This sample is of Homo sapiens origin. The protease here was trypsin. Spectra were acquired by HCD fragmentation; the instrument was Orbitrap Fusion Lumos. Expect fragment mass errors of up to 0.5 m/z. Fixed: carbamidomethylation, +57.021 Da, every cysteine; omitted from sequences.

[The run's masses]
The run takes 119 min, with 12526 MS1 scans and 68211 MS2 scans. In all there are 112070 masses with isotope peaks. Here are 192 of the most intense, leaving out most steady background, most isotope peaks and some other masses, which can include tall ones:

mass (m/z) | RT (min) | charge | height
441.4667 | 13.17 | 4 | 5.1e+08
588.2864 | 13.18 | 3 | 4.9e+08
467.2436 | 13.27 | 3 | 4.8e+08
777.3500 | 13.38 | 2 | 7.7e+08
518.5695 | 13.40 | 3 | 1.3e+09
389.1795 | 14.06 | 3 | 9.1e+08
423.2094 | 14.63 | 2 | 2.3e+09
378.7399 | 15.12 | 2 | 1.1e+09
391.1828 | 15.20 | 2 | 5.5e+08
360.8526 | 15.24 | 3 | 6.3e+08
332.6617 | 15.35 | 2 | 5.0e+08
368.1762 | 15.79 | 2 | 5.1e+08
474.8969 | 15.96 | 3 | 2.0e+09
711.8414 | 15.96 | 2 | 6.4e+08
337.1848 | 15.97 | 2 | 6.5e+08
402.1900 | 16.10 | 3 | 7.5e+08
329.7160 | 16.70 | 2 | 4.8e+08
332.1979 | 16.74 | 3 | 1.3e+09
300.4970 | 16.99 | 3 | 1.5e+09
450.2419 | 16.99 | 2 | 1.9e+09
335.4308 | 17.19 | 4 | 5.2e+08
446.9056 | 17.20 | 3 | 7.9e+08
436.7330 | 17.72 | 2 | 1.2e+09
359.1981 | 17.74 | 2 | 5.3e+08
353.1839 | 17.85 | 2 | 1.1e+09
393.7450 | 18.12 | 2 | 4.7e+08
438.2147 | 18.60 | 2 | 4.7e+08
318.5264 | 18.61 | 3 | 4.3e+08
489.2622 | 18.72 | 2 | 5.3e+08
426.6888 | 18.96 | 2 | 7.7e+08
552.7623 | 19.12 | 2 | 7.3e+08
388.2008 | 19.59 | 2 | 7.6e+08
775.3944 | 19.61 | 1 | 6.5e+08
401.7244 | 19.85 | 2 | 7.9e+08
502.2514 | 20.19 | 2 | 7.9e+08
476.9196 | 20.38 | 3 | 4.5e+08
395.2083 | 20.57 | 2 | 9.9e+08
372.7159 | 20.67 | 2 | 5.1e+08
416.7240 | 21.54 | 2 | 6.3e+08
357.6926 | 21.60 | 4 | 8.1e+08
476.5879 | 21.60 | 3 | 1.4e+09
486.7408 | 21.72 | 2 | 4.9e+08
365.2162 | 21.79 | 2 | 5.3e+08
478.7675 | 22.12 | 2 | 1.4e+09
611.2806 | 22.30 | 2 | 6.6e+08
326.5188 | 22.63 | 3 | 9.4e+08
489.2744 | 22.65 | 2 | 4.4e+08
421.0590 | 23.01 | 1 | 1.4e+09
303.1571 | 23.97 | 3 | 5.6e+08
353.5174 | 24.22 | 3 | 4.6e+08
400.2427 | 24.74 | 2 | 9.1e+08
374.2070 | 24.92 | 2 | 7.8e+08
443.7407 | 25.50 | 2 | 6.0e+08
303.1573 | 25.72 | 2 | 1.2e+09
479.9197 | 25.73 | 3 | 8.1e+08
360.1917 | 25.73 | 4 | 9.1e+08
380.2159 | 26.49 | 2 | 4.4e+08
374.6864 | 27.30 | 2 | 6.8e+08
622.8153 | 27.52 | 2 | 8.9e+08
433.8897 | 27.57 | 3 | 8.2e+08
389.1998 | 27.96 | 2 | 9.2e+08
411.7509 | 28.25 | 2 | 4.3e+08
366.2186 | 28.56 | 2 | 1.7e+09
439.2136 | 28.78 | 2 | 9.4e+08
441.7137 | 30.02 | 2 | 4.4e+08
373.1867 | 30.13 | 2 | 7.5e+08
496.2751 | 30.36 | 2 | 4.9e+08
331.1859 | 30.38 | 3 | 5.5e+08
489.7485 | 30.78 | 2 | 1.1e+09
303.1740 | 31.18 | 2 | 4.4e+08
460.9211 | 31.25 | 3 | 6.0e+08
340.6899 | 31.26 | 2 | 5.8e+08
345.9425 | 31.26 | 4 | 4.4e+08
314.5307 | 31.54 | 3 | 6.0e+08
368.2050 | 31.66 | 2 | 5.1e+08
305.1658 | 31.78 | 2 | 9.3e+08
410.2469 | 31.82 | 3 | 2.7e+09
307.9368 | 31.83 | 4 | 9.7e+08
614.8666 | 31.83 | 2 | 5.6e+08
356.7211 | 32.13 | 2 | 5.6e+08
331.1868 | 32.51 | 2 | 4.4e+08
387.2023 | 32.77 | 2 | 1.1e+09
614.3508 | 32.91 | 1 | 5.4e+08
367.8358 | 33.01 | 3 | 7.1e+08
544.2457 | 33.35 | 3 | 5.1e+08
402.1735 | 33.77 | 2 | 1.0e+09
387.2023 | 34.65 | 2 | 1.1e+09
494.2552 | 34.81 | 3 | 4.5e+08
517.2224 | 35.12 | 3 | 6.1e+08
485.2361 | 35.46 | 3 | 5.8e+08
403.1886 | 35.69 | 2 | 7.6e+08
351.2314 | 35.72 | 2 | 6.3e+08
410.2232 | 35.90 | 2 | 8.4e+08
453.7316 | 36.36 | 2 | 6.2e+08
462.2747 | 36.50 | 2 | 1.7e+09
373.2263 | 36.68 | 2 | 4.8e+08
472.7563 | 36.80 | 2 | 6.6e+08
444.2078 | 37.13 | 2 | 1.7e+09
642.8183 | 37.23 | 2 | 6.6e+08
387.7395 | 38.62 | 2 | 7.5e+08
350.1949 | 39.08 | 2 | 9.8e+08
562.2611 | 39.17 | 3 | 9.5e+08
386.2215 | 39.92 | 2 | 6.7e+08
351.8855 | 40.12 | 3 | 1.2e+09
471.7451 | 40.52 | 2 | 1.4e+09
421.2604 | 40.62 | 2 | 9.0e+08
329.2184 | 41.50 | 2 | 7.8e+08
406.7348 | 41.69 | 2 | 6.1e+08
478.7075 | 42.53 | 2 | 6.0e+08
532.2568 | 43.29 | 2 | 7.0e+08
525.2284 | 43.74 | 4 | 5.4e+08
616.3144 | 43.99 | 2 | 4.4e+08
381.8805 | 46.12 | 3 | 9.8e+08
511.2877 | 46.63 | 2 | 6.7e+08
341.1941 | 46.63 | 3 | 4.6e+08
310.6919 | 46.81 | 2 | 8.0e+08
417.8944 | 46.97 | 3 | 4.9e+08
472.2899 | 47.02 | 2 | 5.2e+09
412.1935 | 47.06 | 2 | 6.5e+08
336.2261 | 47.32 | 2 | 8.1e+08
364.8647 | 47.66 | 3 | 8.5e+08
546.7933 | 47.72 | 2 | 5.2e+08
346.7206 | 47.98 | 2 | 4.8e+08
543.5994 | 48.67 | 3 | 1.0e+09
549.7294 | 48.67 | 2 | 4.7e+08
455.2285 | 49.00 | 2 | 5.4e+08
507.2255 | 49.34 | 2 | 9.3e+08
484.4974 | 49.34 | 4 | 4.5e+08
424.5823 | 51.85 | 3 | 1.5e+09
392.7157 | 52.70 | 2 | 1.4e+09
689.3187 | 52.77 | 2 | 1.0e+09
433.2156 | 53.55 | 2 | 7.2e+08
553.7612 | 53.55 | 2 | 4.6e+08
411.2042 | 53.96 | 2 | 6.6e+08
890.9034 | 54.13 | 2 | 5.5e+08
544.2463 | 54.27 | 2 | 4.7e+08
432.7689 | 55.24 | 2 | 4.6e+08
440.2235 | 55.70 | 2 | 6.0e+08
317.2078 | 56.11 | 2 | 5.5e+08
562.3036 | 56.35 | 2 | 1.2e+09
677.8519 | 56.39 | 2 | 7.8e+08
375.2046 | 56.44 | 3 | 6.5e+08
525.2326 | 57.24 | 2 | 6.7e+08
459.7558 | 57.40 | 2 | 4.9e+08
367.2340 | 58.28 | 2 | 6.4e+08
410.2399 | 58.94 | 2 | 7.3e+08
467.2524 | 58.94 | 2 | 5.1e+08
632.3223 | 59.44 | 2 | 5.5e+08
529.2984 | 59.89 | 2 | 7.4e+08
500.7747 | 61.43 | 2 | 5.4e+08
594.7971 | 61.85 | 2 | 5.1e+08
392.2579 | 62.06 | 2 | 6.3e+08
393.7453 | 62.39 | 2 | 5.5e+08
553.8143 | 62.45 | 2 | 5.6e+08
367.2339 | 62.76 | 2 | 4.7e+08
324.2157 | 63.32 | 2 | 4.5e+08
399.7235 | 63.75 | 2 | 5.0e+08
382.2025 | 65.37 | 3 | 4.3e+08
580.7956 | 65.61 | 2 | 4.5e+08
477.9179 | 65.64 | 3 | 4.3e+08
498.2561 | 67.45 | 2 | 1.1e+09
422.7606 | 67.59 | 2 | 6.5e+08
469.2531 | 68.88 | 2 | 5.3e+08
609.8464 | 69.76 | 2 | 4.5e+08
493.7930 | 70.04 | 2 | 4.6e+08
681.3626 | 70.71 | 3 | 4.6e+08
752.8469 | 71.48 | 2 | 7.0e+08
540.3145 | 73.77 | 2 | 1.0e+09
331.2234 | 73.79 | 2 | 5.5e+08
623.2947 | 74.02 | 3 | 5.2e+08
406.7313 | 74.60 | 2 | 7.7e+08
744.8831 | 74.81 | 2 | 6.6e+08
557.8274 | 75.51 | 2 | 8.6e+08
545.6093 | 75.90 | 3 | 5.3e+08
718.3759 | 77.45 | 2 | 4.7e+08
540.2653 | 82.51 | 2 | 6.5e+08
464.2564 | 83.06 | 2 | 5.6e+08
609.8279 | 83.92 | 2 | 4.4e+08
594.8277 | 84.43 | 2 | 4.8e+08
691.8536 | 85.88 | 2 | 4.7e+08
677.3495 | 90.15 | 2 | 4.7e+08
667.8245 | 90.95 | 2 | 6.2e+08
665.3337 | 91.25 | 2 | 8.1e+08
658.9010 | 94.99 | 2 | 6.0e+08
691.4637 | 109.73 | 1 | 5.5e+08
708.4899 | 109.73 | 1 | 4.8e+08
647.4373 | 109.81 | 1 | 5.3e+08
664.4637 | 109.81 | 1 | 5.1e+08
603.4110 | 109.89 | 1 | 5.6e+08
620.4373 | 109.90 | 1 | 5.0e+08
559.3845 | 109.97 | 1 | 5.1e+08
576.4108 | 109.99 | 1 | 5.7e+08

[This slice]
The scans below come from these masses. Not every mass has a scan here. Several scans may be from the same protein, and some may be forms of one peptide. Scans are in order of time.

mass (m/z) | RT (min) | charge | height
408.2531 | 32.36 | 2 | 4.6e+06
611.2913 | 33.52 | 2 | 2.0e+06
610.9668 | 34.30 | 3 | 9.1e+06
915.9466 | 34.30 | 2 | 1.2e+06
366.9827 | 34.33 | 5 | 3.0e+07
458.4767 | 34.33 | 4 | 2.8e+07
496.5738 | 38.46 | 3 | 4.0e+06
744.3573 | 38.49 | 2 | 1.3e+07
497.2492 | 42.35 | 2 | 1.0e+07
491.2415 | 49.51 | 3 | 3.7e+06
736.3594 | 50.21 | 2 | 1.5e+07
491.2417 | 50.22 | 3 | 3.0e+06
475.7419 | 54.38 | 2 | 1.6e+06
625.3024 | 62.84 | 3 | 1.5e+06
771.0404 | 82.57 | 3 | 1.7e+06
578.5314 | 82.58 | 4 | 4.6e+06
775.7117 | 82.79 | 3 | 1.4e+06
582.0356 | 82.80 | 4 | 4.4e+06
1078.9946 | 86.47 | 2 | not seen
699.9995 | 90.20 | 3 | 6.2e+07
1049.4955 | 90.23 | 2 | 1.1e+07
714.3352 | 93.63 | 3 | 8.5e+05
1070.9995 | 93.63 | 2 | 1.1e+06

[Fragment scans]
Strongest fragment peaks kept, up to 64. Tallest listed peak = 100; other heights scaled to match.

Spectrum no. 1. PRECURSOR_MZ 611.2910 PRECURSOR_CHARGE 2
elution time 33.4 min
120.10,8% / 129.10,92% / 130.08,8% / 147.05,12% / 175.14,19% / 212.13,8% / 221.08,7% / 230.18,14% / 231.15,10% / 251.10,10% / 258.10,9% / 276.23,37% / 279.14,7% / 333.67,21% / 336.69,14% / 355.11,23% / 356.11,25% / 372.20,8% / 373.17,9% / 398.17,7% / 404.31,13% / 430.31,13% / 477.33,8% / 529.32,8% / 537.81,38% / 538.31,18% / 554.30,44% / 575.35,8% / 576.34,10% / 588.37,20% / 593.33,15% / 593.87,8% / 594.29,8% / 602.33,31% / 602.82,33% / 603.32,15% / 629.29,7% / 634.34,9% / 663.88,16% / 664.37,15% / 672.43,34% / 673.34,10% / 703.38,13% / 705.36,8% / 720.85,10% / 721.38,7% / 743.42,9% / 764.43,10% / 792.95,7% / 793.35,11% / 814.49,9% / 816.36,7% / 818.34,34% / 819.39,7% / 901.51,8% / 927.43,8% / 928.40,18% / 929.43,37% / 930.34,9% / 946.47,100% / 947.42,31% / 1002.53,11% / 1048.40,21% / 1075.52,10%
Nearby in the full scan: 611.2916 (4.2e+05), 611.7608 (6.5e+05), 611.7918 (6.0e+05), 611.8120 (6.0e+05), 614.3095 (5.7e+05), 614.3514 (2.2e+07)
Proposed peptides:
- FKQDDGTGPEK [0.99]
From: Far upstream element-binding protein 2 (KHSRP, Q92945)
Interpreted peaks: {"129.10": "y1-H2O", "147.05": "y1", "276.23": "y2 or b2", "373.17": "y3", "404.31": "b3", "430.31": "y4", "537.81": "y10^2+", "588.37": "y6", "602.33": "p-H2O^2+", "634.34": "b5", "703.38": "y7", "764.43": "a7", "818.34": "y8", "819.39": "y8 isotope", "928.40": "b9-H2O or y9-H2O", "929.43": "b9-NH3 or y9-NH3", "946.47": "y9", "947.42": "y9 isotope", "1075.52": "b10"}

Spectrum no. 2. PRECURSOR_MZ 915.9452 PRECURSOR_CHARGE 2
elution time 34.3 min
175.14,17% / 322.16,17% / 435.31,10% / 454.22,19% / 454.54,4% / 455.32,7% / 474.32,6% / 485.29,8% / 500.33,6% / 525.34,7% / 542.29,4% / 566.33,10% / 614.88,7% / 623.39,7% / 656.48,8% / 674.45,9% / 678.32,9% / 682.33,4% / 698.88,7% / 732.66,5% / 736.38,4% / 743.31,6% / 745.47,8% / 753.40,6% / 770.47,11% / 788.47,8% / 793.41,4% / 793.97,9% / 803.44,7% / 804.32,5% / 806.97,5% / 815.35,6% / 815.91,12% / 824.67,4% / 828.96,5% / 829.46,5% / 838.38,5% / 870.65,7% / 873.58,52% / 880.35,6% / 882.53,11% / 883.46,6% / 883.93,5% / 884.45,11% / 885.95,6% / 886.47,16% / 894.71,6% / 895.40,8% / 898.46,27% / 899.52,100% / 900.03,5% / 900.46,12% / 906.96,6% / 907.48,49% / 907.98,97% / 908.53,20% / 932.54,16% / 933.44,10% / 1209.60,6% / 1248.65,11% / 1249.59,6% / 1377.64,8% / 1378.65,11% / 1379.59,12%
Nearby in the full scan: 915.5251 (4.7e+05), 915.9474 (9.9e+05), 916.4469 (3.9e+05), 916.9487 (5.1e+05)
Proposed peptides:
- IAHIMGPPDRCEHAAR [0.99]
From: Far upstream element-binding protein 2 (KHSRP, Q92945)
Interpreted peaks: {"175.14": "y1", "322.16": "b3", "435.31": "b4", "454.22": "y4", "566.33": "b5", "623.39": "b6", "698.88": "y12^2+", "743.31": "y6", "793.41": "b14^2+", "828.96": "b15^2+", "899.52": "y7", "906.96": "p-H2O^2+", "932.54": "b9", "933.44": "b9 isotope", "1248.65": "b11", "1249.59": "b11 isotope", "1377.64": "b12", "1378.65": "y12-H2O", "1379.59": "y12-NH3"}

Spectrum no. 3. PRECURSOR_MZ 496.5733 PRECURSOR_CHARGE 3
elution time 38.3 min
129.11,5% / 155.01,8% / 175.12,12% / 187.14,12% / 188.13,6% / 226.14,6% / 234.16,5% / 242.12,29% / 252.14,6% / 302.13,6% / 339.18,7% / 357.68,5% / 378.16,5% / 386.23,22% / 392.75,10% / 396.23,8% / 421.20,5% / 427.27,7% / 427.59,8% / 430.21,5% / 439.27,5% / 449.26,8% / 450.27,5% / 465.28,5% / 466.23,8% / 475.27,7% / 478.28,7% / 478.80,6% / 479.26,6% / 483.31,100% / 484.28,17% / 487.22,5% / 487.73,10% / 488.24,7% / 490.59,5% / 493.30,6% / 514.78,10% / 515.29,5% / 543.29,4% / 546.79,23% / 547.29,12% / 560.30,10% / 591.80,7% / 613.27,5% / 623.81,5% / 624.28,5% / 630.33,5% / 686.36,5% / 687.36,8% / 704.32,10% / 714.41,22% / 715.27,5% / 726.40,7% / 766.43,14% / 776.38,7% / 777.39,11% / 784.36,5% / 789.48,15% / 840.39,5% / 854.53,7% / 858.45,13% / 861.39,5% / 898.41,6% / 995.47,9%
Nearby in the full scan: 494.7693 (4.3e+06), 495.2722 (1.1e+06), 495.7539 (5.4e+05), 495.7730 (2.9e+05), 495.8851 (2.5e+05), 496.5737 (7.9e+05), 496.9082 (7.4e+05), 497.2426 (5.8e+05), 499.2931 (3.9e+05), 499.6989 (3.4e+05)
Proposed peptides:
- SGPPGPPGGPGM[+15.9949]PPGGR [0.99]
From: Far upstream element-binding protein 2 (KHSRP, Q92945)
Interpreted peaks: {"175.12": "y1", "242.12": "b3", "339.18": "b4", "378.16": "b5-H2O", "386.23": "y4", "392.75": "y8^2+", "396.23": "b5", "466.23": "y5-NH3", "475.27": "b6-H2O", "483.31": "y5", "484.28": "y5 isotope", "493.30": "b6", "546.79": "y12^2+", "613.27": "y6-NH3", "623.81": "y14^2+", "630.33": "y6", "686.36": "b9-H2O", "687.36": "y7", "704.32": "b9", "784.36": "y8", "840.39": "b11-H2O", "858.45": "b11", "898.41": "y10", "995.47": "y11"}

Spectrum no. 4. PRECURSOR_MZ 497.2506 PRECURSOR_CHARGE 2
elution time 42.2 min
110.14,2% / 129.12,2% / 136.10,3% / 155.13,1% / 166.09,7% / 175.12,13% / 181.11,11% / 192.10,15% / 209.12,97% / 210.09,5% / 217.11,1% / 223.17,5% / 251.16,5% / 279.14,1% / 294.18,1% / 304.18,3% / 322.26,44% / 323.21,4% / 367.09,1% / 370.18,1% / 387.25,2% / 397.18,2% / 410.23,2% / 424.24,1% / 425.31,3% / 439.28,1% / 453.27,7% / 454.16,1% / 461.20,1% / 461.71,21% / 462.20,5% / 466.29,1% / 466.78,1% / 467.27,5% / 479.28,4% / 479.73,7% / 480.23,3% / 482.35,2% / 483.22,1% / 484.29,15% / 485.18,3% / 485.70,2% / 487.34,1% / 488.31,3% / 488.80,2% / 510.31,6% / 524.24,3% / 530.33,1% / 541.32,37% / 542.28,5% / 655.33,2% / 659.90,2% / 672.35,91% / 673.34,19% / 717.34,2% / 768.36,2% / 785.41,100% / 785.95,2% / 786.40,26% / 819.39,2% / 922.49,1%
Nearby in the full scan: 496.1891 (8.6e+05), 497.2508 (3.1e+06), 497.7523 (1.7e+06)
Proposed peptides:
- AHIMGPPDR [0.99]
From: Far upstream element-binding protein 2 (KHSRP, Q92945)
Interpreted peaks: {"110.14": "Imm-H", "175.12": "y1", "181.11": "a2", "192.10": "b2-NH3", "209.12": "b2", "304.18": "b3-H2O", "322.26": "b3", "387.25": "y3", "410.23": "b8^2+", "425.31": "a4", "453.27": "b4", "454.16": "b4 isotope", "461.71": "y8^2+", "467.27": "y4-NH3", "484.29": "y4", "485.18": "y4 isotope", "488.31": "p-H2O^2+", "510.31": "b5", "524.24": "y5-NH3", "541.32": "y5", "542.28": "y5 isotope", "672.35": "y6", "673.34": "y6 isotope", "785.41": "y7"}

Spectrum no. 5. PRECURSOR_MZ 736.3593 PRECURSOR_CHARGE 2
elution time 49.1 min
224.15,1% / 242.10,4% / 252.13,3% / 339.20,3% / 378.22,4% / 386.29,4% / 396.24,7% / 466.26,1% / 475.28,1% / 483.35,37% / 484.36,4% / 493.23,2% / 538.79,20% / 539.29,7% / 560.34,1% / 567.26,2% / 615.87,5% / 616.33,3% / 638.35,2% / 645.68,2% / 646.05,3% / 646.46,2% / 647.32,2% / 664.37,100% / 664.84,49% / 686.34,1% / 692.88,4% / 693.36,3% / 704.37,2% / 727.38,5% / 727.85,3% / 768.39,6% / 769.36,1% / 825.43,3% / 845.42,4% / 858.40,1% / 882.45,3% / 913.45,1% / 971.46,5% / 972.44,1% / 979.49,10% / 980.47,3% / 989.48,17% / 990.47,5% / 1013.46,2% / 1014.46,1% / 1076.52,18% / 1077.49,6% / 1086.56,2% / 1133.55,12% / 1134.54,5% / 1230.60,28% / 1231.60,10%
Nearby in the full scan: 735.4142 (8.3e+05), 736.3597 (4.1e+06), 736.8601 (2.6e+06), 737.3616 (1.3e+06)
Relative to scan 3, this peptide measures about 15.99 Da lighter. Recurring here: scan 3's b3, b4, b5, b6, b9, b11, y4 and y5. Shifted by that mass, divided by the ion's charge: scan 3's y8 to 768.39, y10 to 882.45, y11 to 979.49, y12^2+ to 538.79, y14^2+ to 615.87.
Proposed peptides:
- SGPPGPPGGPGMPPGGR [0.99]
From: Far upstream element-binding protein 2 (KHSRP, Q92945)
Interpreted peaks: {"224.15": "b3-H2O", "242.10": "b3", "339.20": "b4", "378.22": "b5-H2O", "386.29": "y4", "396.24": "b5", "475.28": "b6-H2O", "483.35": "y5", "484.36": "y5 isotope", "493.23": "b6", "538.79": "y12^2+", "615.87": "y14^2+", "647.32": "b8", "664.37": "y15^2+", "686.34": "b9-H2O", "692.88": "y16^2+", "704.37": "b9", "727.38": "p-H2O^2+", "768.39": "y8", "769.36": "y8 isotope", "825.43": "y9", "858.40": "b11", "882.45": "y10", "971.46": "b12-H2O", "979.49": "y11", "980.47": "y11 isotope", "989.48": "b12", "990.47": "b12 isotope", "1076.52": "y12", "1077.49": "y12 isotope", "1086.56": "b13", "1133.55": "y13", "1134.54": "y13 isotope", "1230.60": "y14", "1231.60": "y14 isotope"}

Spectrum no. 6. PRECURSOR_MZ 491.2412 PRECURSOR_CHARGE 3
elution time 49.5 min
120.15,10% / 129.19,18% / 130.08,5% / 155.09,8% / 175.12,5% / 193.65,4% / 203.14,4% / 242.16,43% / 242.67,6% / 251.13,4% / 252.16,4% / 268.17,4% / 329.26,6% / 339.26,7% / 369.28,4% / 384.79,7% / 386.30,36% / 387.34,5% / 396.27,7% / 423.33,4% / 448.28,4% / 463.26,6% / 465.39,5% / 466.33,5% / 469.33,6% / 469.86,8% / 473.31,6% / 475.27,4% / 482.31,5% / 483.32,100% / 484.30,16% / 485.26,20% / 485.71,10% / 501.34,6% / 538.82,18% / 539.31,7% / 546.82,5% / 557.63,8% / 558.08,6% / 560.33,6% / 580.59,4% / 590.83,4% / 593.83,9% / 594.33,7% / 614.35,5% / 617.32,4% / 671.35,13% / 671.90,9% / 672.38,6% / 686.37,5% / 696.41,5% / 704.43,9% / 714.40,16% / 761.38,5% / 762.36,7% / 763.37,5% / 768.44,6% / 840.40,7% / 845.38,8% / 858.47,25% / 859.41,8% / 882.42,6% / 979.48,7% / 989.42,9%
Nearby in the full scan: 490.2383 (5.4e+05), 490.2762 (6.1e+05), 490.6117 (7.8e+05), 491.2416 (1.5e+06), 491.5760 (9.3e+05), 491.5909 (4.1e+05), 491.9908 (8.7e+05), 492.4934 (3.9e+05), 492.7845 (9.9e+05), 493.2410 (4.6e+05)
The same neutral mass as scan 5, in a different charge state and at about the same time. The peaks in common include that scan's b11, b12, y4, y5, y8, y10, y11 and y12^2+.
Proposed peptides:
- SGPPGPPGGPGMPPGGR [0.99]
From: Far upstream element-binding protein 2 (KHSRP, Q92945)
Interpreted peaks: {"175.12": "y1", "193.65": "y4^2+", "242.16": "b3", "339.26": "b4", "369.28": "y4-NH3", "384.79": "y8^2+", "386.30": "y4", "387.34": "y4 isotope", "396.27": "b5", "475.27": "b6-H2O", "483.32": "y5", "484.30": "y5 isotope", "485.26": "p-H2O^3+", "538.82": "y12^2+", "614.35": "y6", "671.35": "y7", "686.37": "b9-H2O", "704.43": "b9", "768.44": "y8", "858.47": "b11", "859.41": "b11 isotope", "882.42": "y10", "979.48": "y11", "989.42": "b12"}

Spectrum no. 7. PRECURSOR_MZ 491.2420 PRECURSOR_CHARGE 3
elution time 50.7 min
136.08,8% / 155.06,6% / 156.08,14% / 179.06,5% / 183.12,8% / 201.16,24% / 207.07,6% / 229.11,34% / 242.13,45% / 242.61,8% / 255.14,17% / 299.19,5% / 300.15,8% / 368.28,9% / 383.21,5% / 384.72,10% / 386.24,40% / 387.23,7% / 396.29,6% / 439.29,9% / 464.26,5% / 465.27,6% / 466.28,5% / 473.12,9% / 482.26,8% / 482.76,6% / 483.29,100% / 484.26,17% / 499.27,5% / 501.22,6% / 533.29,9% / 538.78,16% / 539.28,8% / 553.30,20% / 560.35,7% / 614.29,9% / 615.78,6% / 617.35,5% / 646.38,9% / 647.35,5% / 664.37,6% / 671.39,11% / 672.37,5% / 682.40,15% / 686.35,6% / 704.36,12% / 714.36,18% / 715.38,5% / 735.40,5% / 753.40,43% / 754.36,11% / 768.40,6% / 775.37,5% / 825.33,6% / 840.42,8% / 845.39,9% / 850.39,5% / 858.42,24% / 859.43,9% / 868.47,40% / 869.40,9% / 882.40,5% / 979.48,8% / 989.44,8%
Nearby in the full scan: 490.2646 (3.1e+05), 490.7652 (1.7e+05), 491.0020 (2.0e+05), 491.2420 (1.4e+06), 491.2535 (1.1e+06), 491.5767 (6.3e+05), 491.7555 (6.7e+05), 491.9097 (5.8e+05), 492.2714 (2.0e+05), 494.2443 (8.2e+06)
The same neutral mass as scan 5, in a different charge state, but 2 min later. The peaks in common include that scan's y5, y8, y9, y10, y11, y12^2+, y14^2+ and y15^2+.
Proposed peptides:
- SGPPGPPGGPGMPPGGR [0.99]
From: Far upstream element-binding protein 2 (KHSRP, Q92945)
Interpreted peaks: {"242.13": "b3", "368.28": "y4-H2O or a5", "384.72": "y8^2+", "386.24": "y4", "387.23": "y4 isotope", "396.29": "b5", "483.29": "y5", "484.26": "y5 isotope", "538.78": "y12^2+", "614.29": "y6", "615.78": "y14^2+", "647.35": "b8", "664.37": "y15^2+", "671.39": "y7", "672.37": "y7 isotope", "686.35": "b9-H2O", "704.36": "b9", "768.40": "y8", "825.33": "y9", "840.42": "b11-H2O", "858.42": "b11", "859.43": "b11 isotope", "882.40": "y10", "979.48": "y11", "989.44": "b12"}

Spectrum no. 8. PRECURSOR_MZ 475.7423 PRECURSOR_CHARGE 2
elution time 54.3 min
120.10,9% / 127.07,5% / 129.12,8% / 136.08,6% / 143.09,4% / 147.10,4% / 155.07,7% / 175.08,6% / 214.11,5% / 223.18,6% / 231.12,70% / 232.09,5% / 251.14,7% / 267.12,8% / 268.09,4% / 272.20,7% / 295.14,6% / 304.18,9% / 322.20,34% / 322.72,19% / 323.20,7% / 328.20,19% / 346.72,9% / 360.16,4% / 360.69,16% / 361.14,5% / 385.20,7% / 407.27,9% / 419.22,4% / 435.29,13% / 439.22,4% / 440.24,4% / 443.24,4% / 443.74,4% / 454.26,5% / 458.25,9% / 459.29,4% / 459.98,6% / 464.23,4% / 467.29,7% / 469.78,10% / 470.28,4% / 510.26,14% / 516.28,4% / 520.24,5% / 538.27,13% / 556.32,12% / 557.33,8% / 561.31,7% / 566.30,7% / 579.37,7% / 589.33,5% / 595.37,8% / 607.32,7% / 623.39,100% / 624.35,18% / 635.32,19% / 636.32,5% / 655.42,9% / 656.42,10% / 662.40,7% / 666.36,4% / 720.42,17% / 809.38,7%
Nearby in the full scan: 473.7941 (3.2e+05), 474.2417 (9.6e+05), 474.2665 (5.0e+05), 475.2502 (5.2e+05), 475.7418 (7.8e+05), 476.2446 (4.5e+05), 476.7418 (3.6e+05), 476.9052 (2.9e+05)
Against scan 2, this peptide measures about 880.41 Da lighter. Recurring here: that scan's b3, b4, b5 and b6.
Proposed peptides:
- IAHIMGPPD [0.99]
From: Far upstream element-binding protein 2 (KHSRP, Q92945)
Interpreted peaks: {"231.12": "y2", "304.18": "b3-H2O", "322.20": "b3", "328.20": "y3", "360.69": "b7^2+", "385.20": "y4", "407.27": "a4", "419.22": "y8^2+", "435.29": "b4", "516.28": "y5", "566.30": "b5", "595.37": "a6", "623.39": "b6", "624.35": "b6 isotope", "720.42": "b7"}

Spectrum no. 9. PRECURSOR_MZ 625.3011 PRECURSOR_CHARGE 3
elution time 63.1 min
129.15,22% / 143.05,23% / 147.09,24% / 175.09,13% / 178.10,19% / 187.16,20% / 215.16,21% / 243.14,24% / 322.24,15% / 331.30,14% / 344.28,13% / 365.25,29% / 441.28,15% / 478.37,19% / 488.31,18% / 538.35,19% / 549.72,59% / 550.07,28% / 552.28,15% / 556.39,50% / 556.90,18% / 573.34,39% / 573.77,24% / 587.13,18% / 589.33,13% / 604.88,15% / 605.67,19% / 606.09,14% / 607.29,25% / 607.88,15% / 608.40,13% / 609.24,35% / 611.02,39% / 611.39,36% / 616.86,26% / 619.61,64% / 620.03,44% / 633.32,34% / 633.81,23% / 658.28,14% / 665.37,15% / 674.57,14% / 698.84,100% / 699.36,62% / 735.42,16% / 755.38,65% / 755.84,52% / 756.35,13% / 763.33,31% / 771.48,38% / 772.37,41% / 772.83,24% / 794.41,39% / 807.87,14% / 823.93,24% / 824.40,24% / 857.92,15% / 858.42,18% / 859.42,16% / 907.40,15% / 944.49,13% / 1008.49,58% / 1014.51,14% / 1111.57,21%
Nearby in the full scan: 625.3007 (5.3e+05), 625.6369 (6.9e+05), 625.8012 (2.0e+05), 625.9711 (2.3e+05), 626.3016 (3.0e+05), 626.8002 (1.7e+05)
Against scan 2, the neutral mass is about 43.01 Da heavier. Recurring here: that scan's y1 and y12^2+. Moved by the same mass: that scan's b3 to 365.25, b4 to 478.37, b5 to 609.24.
Proposed peptides:
- [+43.0058]-IAHIMGPPDRCEHAAR [0.80]
From: Far upstream element-binding protein 2 (KHSRP, Q92945), if the peptide is right
Interpreted peaks: {"129.15": "a1", "175.09": "y1", "365.25": "b3", "478.37": "b4", "488.31": "b9^2+", "549.72": "y14^3+", "556.39": "y9^2+", "573.34": "y15^3+", "604.88": "y10^2+", "609.24": "b5", "619.61": "p-H2O^3+", "633.32": "y11^2+", "698.84": "y12^2+", "755.38": "y13^2+", "763.33": "b7", "823.93": "y14^2+", "1014.51": "y8", "1111.57": "y9"}

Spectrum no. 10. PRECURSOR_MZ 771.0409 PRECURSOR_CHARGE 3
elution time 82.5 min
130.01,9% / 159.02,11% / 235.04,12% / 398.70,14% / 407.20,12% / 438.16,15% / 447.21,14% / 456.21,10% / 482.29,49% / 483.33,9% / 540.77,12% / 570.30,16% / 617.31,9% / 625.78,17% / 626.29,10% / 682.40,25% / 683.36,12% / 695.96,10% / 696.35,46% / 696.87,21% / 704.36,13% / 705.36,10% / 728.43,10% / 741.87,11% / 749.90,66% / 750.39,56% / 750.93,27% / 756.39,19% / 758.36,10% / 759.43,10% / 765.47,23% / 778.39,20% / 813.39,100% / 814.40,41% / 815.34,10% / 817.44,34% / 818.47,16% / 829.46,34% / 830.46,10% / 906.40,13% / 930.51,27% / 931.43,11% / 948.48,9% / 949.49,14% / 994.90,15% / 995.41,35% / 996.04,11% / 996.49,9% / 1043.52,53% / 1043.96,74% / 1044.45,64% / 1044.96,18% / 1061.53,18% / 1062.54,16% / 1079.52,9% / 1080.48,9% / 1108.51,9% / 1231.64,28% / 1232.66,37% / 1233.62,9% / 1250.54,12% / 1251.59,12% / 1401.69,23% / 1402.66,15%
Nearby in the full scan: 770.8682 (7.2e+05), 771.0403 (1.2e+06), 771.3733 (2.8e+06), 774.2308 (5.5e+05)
Proposed peptides:
- GRGQGNWGPPGGEMTFSIPTHK [0.90]
From: Far upstream element-binding protein 2 (KHSRP, Q92945)
Interpreted peaks: {"159.02": "Imm-W", "407.20": "b8^2+", "438.16": "b5-H2O", "456.21": "b5", "482.29": "y4", "483.33": "y4 isotope", "570.30": "b6", "625.78": "b13^2+", "682.40": "y6", "683.36": "y6 isotope", "741.87": "b15^2+", "749.90": "y14^2+", "756.39": "b7", "778.39": "y15^2+", "813.39": "b8", "814.40": "b8 isotope", "829.46": "y7", "830.46": "y7 isotope", "906.40": "b18-H2O^2+", "930.51": "y8", "931.43": "y8 isotope", "1043.52": "y9-H2O", "1061.53": "y9", "1250.54": "b13", "1401.69": "y13", "1402.66": "y13 isotope"}

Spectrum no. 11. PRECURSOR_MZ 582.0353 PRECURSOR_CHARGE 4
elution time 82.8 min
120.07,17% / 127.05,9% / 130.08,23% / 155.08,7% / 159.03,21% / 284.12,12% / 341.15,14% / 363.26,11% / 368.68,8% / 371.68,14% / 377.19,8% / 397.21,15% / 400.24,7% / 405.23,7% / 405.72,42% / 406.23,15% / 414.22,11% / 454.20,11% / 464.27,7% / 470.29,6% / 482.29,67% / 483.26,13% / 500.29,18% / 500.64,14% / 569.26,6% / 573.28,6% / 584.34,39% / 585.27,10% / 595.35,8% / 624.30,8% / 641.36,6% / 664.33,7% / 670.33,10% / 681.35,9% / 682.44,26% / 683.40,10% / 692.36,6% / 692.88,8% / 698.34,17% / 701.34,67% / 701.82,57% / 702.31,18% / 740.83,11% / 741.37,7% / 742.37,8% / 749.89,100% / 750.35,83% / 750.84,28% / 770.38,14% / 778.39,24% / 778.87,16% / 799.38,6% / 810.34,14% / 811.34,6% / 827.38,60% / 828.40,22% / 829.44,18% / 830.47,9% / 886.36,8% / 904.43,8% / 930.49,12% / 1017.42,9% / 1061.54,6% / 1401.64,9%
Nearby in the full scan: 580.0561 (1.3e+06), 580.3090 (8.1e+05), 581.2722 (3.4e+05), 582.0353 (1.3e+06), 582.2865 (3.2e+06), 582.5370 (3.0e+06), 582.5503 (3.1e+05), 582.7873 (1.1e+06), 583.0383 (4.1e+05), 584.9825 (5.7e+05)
Against scan 10, the neutral mass is about 14.01 Da heavier. The peaks in common include that scan's y4, y6, y7, y8, y9, y13, y14^2+ and y15^2+. Shifted by that mass, divided by the ion's charge: scan 10's b5 to 470.29, b6 to 584.34, b7 to 770.38, b8 to 827.38, b8^2+ to 414.22.
Proposed peptides:
- GR[+14.0157]GQGNWGPPGGEMTFSIPTHK [0.80]
From: Far upstream element-binding protein 2 (KHSRP, Q92945), if the peptide is right
Interpreted peaks: {"120.07": "Imm-F", "130.08": "y1-NH3", "159.03": "Imm-W", "284.12": "y2", "414.22": "b8^2+", "464.27": "y4-H2O", "470.29": "b5", "482.29": "y4", "483.26": "y4 isotope", "500.29": "y14^3+", "584.34": "b6", "585.27": "b6 isotope", "595.35": "y5", "664.33": "y6-H2O", "681.35": "y19^3+", "682.44": "y6", "683.40": "y6 isotope", "692.36": "y13-H2O^2+", "698.34": "b14^2+", "701.34": "y13^2+", "742.37": "a7", "749.89": "y14^2+", "770.38": "b7", "778.39": "y15^2+", "799.38": "a8", "810.34": "b8-NH3", "811.34": "b8-NH3 isotope", "827.38": "b8", "828.40": "b8 isotope", "829.44": "y7", "830.47": "y7 isotope", "930.49": "y8", "1061.54": "y9", "1401.64": "y13"}

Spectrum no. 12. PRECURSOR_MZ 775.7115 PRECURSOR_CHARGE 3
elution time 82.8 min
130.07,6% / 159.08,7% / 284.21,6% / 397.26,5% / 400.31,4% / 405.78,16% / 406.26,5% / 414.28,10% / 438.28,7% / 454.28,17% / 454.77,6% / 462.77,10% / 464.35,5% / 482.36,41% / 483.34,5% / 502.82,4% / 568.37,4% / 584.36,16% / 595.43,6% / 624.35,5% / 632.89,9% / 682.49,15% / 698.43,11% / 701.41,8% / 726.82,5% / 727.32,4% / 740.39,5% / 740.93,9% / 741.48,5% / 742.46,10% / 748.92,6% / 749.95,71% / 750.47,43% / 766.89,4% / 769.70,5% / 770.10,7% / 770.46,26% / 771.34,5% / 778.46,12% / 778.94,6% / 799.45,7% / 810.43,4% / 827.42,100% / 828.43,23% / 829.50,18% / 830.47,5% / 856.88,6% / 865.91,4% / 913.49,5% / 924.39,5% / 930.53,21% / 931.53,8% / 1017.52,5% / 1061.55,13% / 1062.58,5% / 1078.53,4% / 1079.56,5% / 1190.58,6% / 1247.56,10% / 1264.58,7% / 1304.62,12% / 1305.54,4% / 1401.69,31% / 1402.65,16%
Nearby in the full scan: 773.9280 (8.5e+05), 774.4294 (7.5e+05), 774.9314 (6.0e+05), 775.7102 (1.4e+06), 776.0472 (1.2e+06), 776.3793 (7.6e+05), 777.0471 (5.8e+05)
Relative to scan 10, the neutral mass is about 14.01 Da heavier. Shared peaks include scan 10's y4, y6, y7, y8, y9, y13, y14^2+ and y15^2+. Shifted by that mass, divided by the ion's charge: that scan's b6 to 584.36, b7 to 770.46, b8 to 827.42, b8^2+ to 414.28, b13 to 1264.58.
Proposed peptides:
- GR[+14.0157]GQGNWGPPGGEMTFSIPTHK [0.80]
From: Far upstream element-binding protein 2 (KHSRP, Q92945), if the peptide is right
Interpreted peaks: {"130.07": "y1-NH3", "159.08": "Imm-W", "284.21": "y2", "414.28": "b8^2+", "462.77": "b9^2+", "464.35": "y4-H2O", "482.36": "y4", "483.34": "y4 isotope", "568.37": "b12^2+", "584.36": "b6", "595.43": "y5", "632.89": "b13^2+", "682.49": "y6", "698.43": "b14^2+", "701.41": "y13^2+", "740.93": "y14-H2O^2+", "742.46": "a7", "748.92": "b15^2+", "749.95": "y14^2+", "770.46": "b7", "771.34": "b7 isotope", "778.46": "y15^2+", "799.45": "a8", "810.43": "b8-NH3", "827.42": "b8", "828.43": "b8 isotope", "829.50": "y7", "830.47": "y7 isotope", "856.88": "b17-H2O^2+", "865.91": "b17^2+", "924.39": "b9", "930.53": "y8", "931.53": "y8 isotope", "1061.55": "y9", "1062.58": "y9 isotope", "1078.53": "b11", "1190.58": "y10", "1247.56": "y11", "1264.58": "b13", "1304.62": "y12", "1305.54": "y12 isotope", "1401.69": "y13", "1402.65": "y13 isotope"}

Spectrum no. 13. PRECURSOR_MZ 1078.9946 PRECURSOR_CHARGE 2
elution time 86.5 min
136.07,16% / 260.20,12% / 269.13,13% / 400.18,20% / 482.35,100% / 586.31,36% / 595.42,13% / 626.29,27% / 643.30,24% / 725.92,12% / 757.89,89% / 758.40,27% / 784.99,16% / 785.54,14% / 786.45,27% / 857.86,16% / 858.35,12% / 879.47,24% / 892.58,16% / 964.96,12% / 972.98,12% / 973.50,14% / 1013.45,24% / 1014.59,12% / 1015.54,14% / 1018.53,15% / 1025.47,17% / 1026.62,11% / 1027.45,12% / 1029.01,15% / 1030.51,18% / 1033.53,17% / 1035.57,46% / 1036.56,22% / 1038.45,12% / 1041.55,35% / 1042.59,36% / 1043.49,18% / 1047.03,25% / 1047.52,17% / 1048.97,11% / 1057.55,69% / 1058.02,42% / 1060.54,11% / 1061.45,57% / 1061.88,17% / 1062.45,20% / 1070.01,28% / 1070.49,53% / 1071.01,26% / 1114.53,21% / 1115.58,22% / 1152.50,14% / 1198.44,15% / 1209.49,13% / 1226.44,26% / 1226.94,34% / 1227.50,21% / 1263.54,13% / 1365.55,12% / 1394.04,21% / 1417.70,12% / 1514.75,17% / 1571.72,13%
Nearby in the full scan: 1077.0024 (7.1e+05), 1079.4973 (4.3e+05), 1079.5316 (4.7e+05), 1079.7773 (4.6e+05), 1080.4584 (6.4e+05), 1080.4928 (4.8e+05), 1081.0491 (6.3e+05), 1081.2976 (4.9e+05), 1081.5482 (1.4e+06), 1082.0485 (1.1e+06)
Proposed peptides:
- [+43.0058]-GQGNWGPPGGEM[+15.9949]TFSIPTHK [0.65]
- [+43.0058]-GQGNWGPP[+15.9949]GGEMTFSIPTHK [0.20]
Positional isomers that this scan does not fully resolve.
From: Far upstream element-binding protein 2 (KHSRP, Q92945)
Interpreted peaks (top candidate): {"269.13": "b3-NH3", "400.18": "b4", "482.35": "y4", "586.31": "b5", "595.42": "y5", "626.29": "b6-NH3", "643.30": "b6", "757.89": "y14^2+", "786.45": "y15^2+", "879.47": "y16^2+", "964.96": "y18^2+", "1029.01": "y19^2+", "1060.54": "y9-NH3", "1070.01": "p-H2O^2+", "1209.49": "b12-H2O", "1263.54": "y11", "1417.70": "y13", "1514.75": "y14", "1571.72": "y15"}

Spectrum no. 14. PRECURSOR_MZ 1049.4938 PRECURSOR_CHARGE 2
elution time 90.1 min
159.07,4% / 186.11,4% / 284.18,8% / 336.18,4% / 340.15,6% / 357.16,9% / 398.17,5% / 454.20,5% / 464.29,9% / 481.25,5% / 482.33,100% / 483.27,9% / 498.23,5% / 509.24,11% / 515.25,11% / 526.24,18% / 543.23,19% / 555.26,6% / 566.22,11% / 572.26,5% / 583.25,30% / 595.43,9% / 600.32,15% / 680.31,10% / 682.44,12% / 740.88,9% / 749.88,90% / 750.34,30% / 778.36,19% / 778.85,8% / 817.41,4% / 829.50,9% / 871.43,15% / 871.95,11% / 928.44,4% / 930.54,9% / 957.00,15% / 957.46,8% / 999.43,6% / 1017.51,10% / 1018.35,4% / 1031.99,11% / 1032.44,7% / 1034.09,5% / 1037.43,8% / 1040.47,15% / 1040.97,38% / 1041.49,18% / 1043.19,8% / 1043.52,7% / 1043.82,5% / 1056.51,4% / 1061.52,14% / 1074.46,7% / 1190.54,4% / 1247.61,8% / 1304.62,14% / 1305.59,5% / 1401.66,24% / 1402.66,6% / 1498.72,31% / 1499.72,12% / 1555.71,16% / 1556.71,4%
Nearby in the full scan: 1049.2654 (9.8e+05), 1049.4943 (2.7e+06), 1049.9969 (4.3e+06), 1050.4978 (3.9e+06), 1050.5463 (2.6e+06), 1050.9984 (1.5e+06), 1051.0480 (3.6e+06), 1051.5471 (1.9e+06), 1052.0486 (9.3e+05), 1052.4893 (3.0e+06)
Relative to scan 10, the neutral mass is about 213.13 Da lighter. Shared peaks include that scan's y4, y6, y7, y8, y9, y13, y14^2+ and y15^2+. Moved by the same mass: that scan's b6 to 357.16 (b4 here), b7 to 543.23 (b5 here), b8 to 600.32 (b6 here), b13 to 1037.43 (b11 here).
Proposed peptides:
- GQGNWGPPGGEMTFSIPTHK [0.99]
From: Far upstream element-binding protein 2 (KHSRP, Q92945)
Interpreted peaks: {"159.07": "Imm-W", "186.11": "b2", "284.18": "y2", "340.15": "b4-NH3", "357.16": "b4", "464.29": "y4-H2O", "482.33": "y4", "483.27": "y4 isotope", "515.25": "a5", "526.24": "b5-NH3", "543.23": "b5", "572.26": "a6", "583.25": "b6-NH3", "595.43": "y5", "600.32": "b6", "680.31": "b7-NH3", "682.44": "y6", "740.88": "y14-H2O^2+", "749.88": "y14^2+", "778.36": "y15^2+", "829.50": "y7", "871.43": "y16^2+", "928.44": "y17^2+", "930.54": "y8", "957.00": "y18^2+", "1037.43": "b11", "1040.97": "p-H2O^2+", "1043.52": "y9-H2O", "1061.52": "y9", "1190.54": "y10", "1247.61": "y11", "1304.62": "y12", "1305.59": "y12 isotope", "1401.66": "y13", "1402.66": "y13 isotope", "1498.72": "y14", "1499.72": "y14 isotope", "1555.71": "y15", "1556.71": "y15 isotope"}

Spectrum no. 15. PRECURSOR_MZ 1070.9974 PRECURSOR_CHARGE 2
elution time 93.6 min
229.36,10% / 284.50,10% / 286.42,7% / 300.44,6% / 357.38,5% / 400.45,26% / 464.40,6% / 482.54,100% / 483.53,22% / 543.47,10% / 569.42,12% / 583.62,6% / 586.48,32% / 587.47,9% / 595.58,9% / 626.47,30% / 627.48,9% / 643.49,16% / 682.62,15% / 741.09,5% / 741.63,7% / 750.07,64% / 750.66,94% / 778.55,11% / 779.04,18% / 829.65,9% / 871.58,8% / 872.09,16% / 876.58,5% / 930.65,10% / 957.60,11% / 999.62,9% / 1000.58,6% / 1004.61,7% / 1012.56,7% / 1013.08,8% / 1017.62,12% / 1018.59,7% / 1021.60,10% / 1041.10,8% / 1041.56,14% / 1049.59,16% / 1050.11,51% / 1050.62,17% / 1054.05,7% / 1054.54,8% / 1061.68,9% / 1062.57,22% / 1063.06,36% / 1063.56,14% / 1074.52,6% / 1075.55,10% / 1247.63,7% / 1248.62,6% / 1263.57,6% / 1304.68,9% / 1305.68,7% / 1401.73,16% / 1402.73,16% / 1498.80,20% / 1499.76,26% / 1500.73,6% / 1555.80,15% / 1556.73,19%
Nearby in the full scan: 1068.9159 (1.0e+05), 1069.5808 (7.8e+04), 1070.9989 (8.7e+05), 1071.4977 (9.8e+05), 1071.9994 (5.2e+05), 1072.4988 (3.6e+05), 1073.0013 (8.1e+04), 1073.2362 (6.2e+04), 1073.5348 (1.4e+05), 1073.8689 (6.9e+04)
Against scan 14, this peptide measures about 43.01 Da heavier. Shared peaks include scan 14's y11, y12, y13, y14, y14^2+, y15, y15^2+ and y16^2+. Shifted by that mass: scan 14's b2 to 229.36, b4 to 400.45, b5 to 586.48, b6 to 643.49.
Proposed peptides:
- [+43.0058]-GQGNWGPPGGEMTFSIPTHK [0.80]
From: Far upstream element-binding protein 2 (KHSRP, Q92945), if the peptide is right
Interpreted peaks: {"229.36": "b2", "284.50": "y2", "286.42": "b3", "400.45": "b4", "464.40": "y4-H2O", "482.54": "y4", "483.53": "y4 isotope", "569.42": "b5-NH3", "586.48": "b5", "587.47": "b5 isotope", "595.58": "y5", "626.47": "b6-NH3", "627.48": "b6-NH3 isotope", "643.49": "b6", "682.62": "y6", "741.09": "y14-H2O^2+", "750.07": "y14^2+", "778.55": "y15^2+", "829.65": "y7", "871.58": "y16^2+", "876.58": "b9-H2O", "930.65": "y8", "1061.68": "y9", "1247.63": "y11", "1248.62": "y11 isotope", "1304.68": "y12", "1305.68": "y12 isotope", "1401.73": "y13", "1402.73": "y13 isotope", "1498.80": "y14", "1555.80": "y15"}

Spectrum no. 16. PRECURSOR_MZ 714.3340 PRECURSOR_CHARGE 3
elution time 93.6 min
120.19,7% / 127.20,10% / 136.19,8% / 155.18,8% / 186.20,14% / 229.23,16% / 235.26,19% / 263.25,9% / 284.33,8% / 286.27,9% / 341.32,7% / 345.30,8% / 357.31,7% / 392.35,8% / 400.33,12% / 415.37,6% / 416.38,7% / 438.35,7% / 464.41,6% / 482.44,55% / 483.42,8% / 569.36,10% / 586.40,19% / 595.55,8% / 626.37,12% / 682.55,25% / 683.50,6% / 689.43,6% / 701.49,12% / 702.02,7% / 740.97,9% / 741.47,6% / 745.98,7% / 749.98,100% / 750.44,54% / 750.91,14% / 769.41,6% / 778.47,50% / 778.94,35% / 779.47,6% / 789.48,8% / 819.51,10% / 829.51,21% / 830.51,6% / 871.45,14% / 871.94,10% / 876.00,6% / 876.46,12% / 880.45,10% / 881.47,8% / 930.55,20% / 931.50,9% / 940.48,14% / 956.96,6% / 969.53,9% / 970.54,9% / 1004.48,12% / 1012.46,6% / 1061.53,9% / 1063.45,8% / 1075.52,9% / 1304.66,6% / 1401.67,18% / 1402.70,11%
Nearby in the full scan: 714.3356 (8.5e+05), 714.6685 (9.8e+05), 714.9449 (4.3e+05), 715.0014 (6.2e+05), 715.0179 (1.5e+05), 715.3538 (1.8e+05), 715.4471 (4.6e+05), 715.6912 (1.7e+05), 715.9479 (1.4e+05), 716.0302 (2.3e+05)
Relative to scan 14, the neutral mass is about 43.01 Da heavier. Shared peaks include that scan's y6, y7, y8, y12, y14^2+, y15^2+, y16^2+ and y18^2+. Shifted by that mass: scan 14's b2 to 229.23, b4 to 400.33, b5 to 586.40.
Proposed peptides:
- [+43.0058]-GQGNWGPPGGEMTFSIPTHK [0.80]
From: Far upstream element-binding protein 2 (KHSRP, Q92945), if the peptide is right
Interpreted peaks: {"120.19": "Imm-F", "229.23": "b2", "284.33": "y2", "286.27": "b3", "400.33": "b4", "415.37": "y7^2+", "464.41": "y4-H2O", "482.44": "y4", "483.42": "y4 isotope", "569.36": "b5-NH3", "586.40": "b5", "595.55": "y5", "626.37": "b6-NH3", "682.55": "y6", "683.50": "y6 isotope", "701.49": "y13^2+", "740.97": "y14-H2O^2+", "749.98": "y14^2+", "778.47": "y15^2+", "819.51": "b8-H2O", "829.51": "y7", "871.45": "y16^2+", "876.46": "b9-H2O", "930.55": "y8", "931.50": "y8 isotope", "956.96": "y18^2+", "1304.66": "y12"}

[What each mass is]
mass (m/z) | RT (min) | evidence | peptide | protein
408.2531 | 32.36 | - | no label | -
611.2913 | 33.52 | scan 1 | FKQDDGTGPEK | KHSRP
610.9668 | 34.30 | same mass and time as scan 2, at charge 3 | IAHIMGPPDRCEHAAR | KHSRP
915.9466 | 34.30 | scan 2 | IAHIMGPPDRCEHAAR | KHSRP
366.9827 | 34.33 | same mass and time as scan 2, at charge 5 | IAHIMGPPDRCEHAAR | KHSRP
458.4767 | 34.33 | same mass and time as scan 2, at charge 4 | IAHIMGPPDRCEHAAR | KHSRP
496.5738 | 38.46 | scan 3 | SGPPGPPGGPGM[+15.9949]PPGGR | KHSRP
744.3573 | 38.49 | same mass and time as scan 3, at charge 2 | SGPPGPPGGPGM[+15.9949]PPGGR | KHSRP
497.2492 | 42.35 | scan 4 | AHIMGPPDR | KHSRP
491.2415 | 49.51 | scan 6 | SGPPGPPGGPGMPPGGR | KHSRP
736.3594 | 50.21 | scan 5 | SGPPGPPGGPGMPPGGR | KHSRP
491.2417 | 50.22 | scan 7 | SGPPGPPGGPGMPPGGR | KHSRP
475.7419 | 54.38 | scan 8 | IAHIMGPPD | KHSRP
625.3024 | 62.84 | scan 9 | [+43.0058]-IAHIMGPPDRCEHAAR (uncertain) | KHSRP, if the peptide is right
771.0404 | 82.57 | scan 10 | GRGQGNWGPPGGEMTFSIPTHK | KHSRP
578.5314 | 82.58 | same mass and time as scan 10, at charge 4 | GRGQGNWGPPGGEMTFSIPTHK | KHSRP
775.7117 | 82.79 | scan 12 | GR[+14.0157]GQGNWGPPGGEMTFSIPTHK (uncertain) | KHSRP, if the peptide is right
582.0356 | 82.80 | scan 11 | GR[+14.0157]GQGNWGPPGGEMTFSIPTHK (uncertain) | KHSRP, if the peptide is right
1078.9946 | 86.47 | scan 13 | [+43.0058]-GQGNWGPPGGEM[+15.9949]TFSIPTHK (site uncertain) | KHSRP
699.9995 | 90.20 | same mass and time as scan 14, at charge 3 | GQGNWGPPGGEMTFSIPTHK | KHSRP
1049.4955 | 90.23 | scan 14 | GQGNWGPPGGEMTFSIPTHK | KHSRP
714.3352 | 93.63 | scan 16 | [+43.0058]-GQGNWGPPGGEMTFSIPTHK (uncertain) | KHSRP, if the peptide is right
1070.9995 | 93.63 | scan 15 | [+43.0058]-GQGNWGPPGGEMTFSIPTHK (uncertain) | KHSRP, if the peptide is right

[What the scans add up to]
- Scans 1, 2, 3, 4, 5, 6, 7, 8, 10, 13 and 14: 7 peptides of Far upstream element-binding protein 2 (KHSRP, Q92945). These scans cover residues 358-384, 395-411 and 414-435 of its 711 residues. Scans 9, 11, 12, 15 and 16 may belong here too.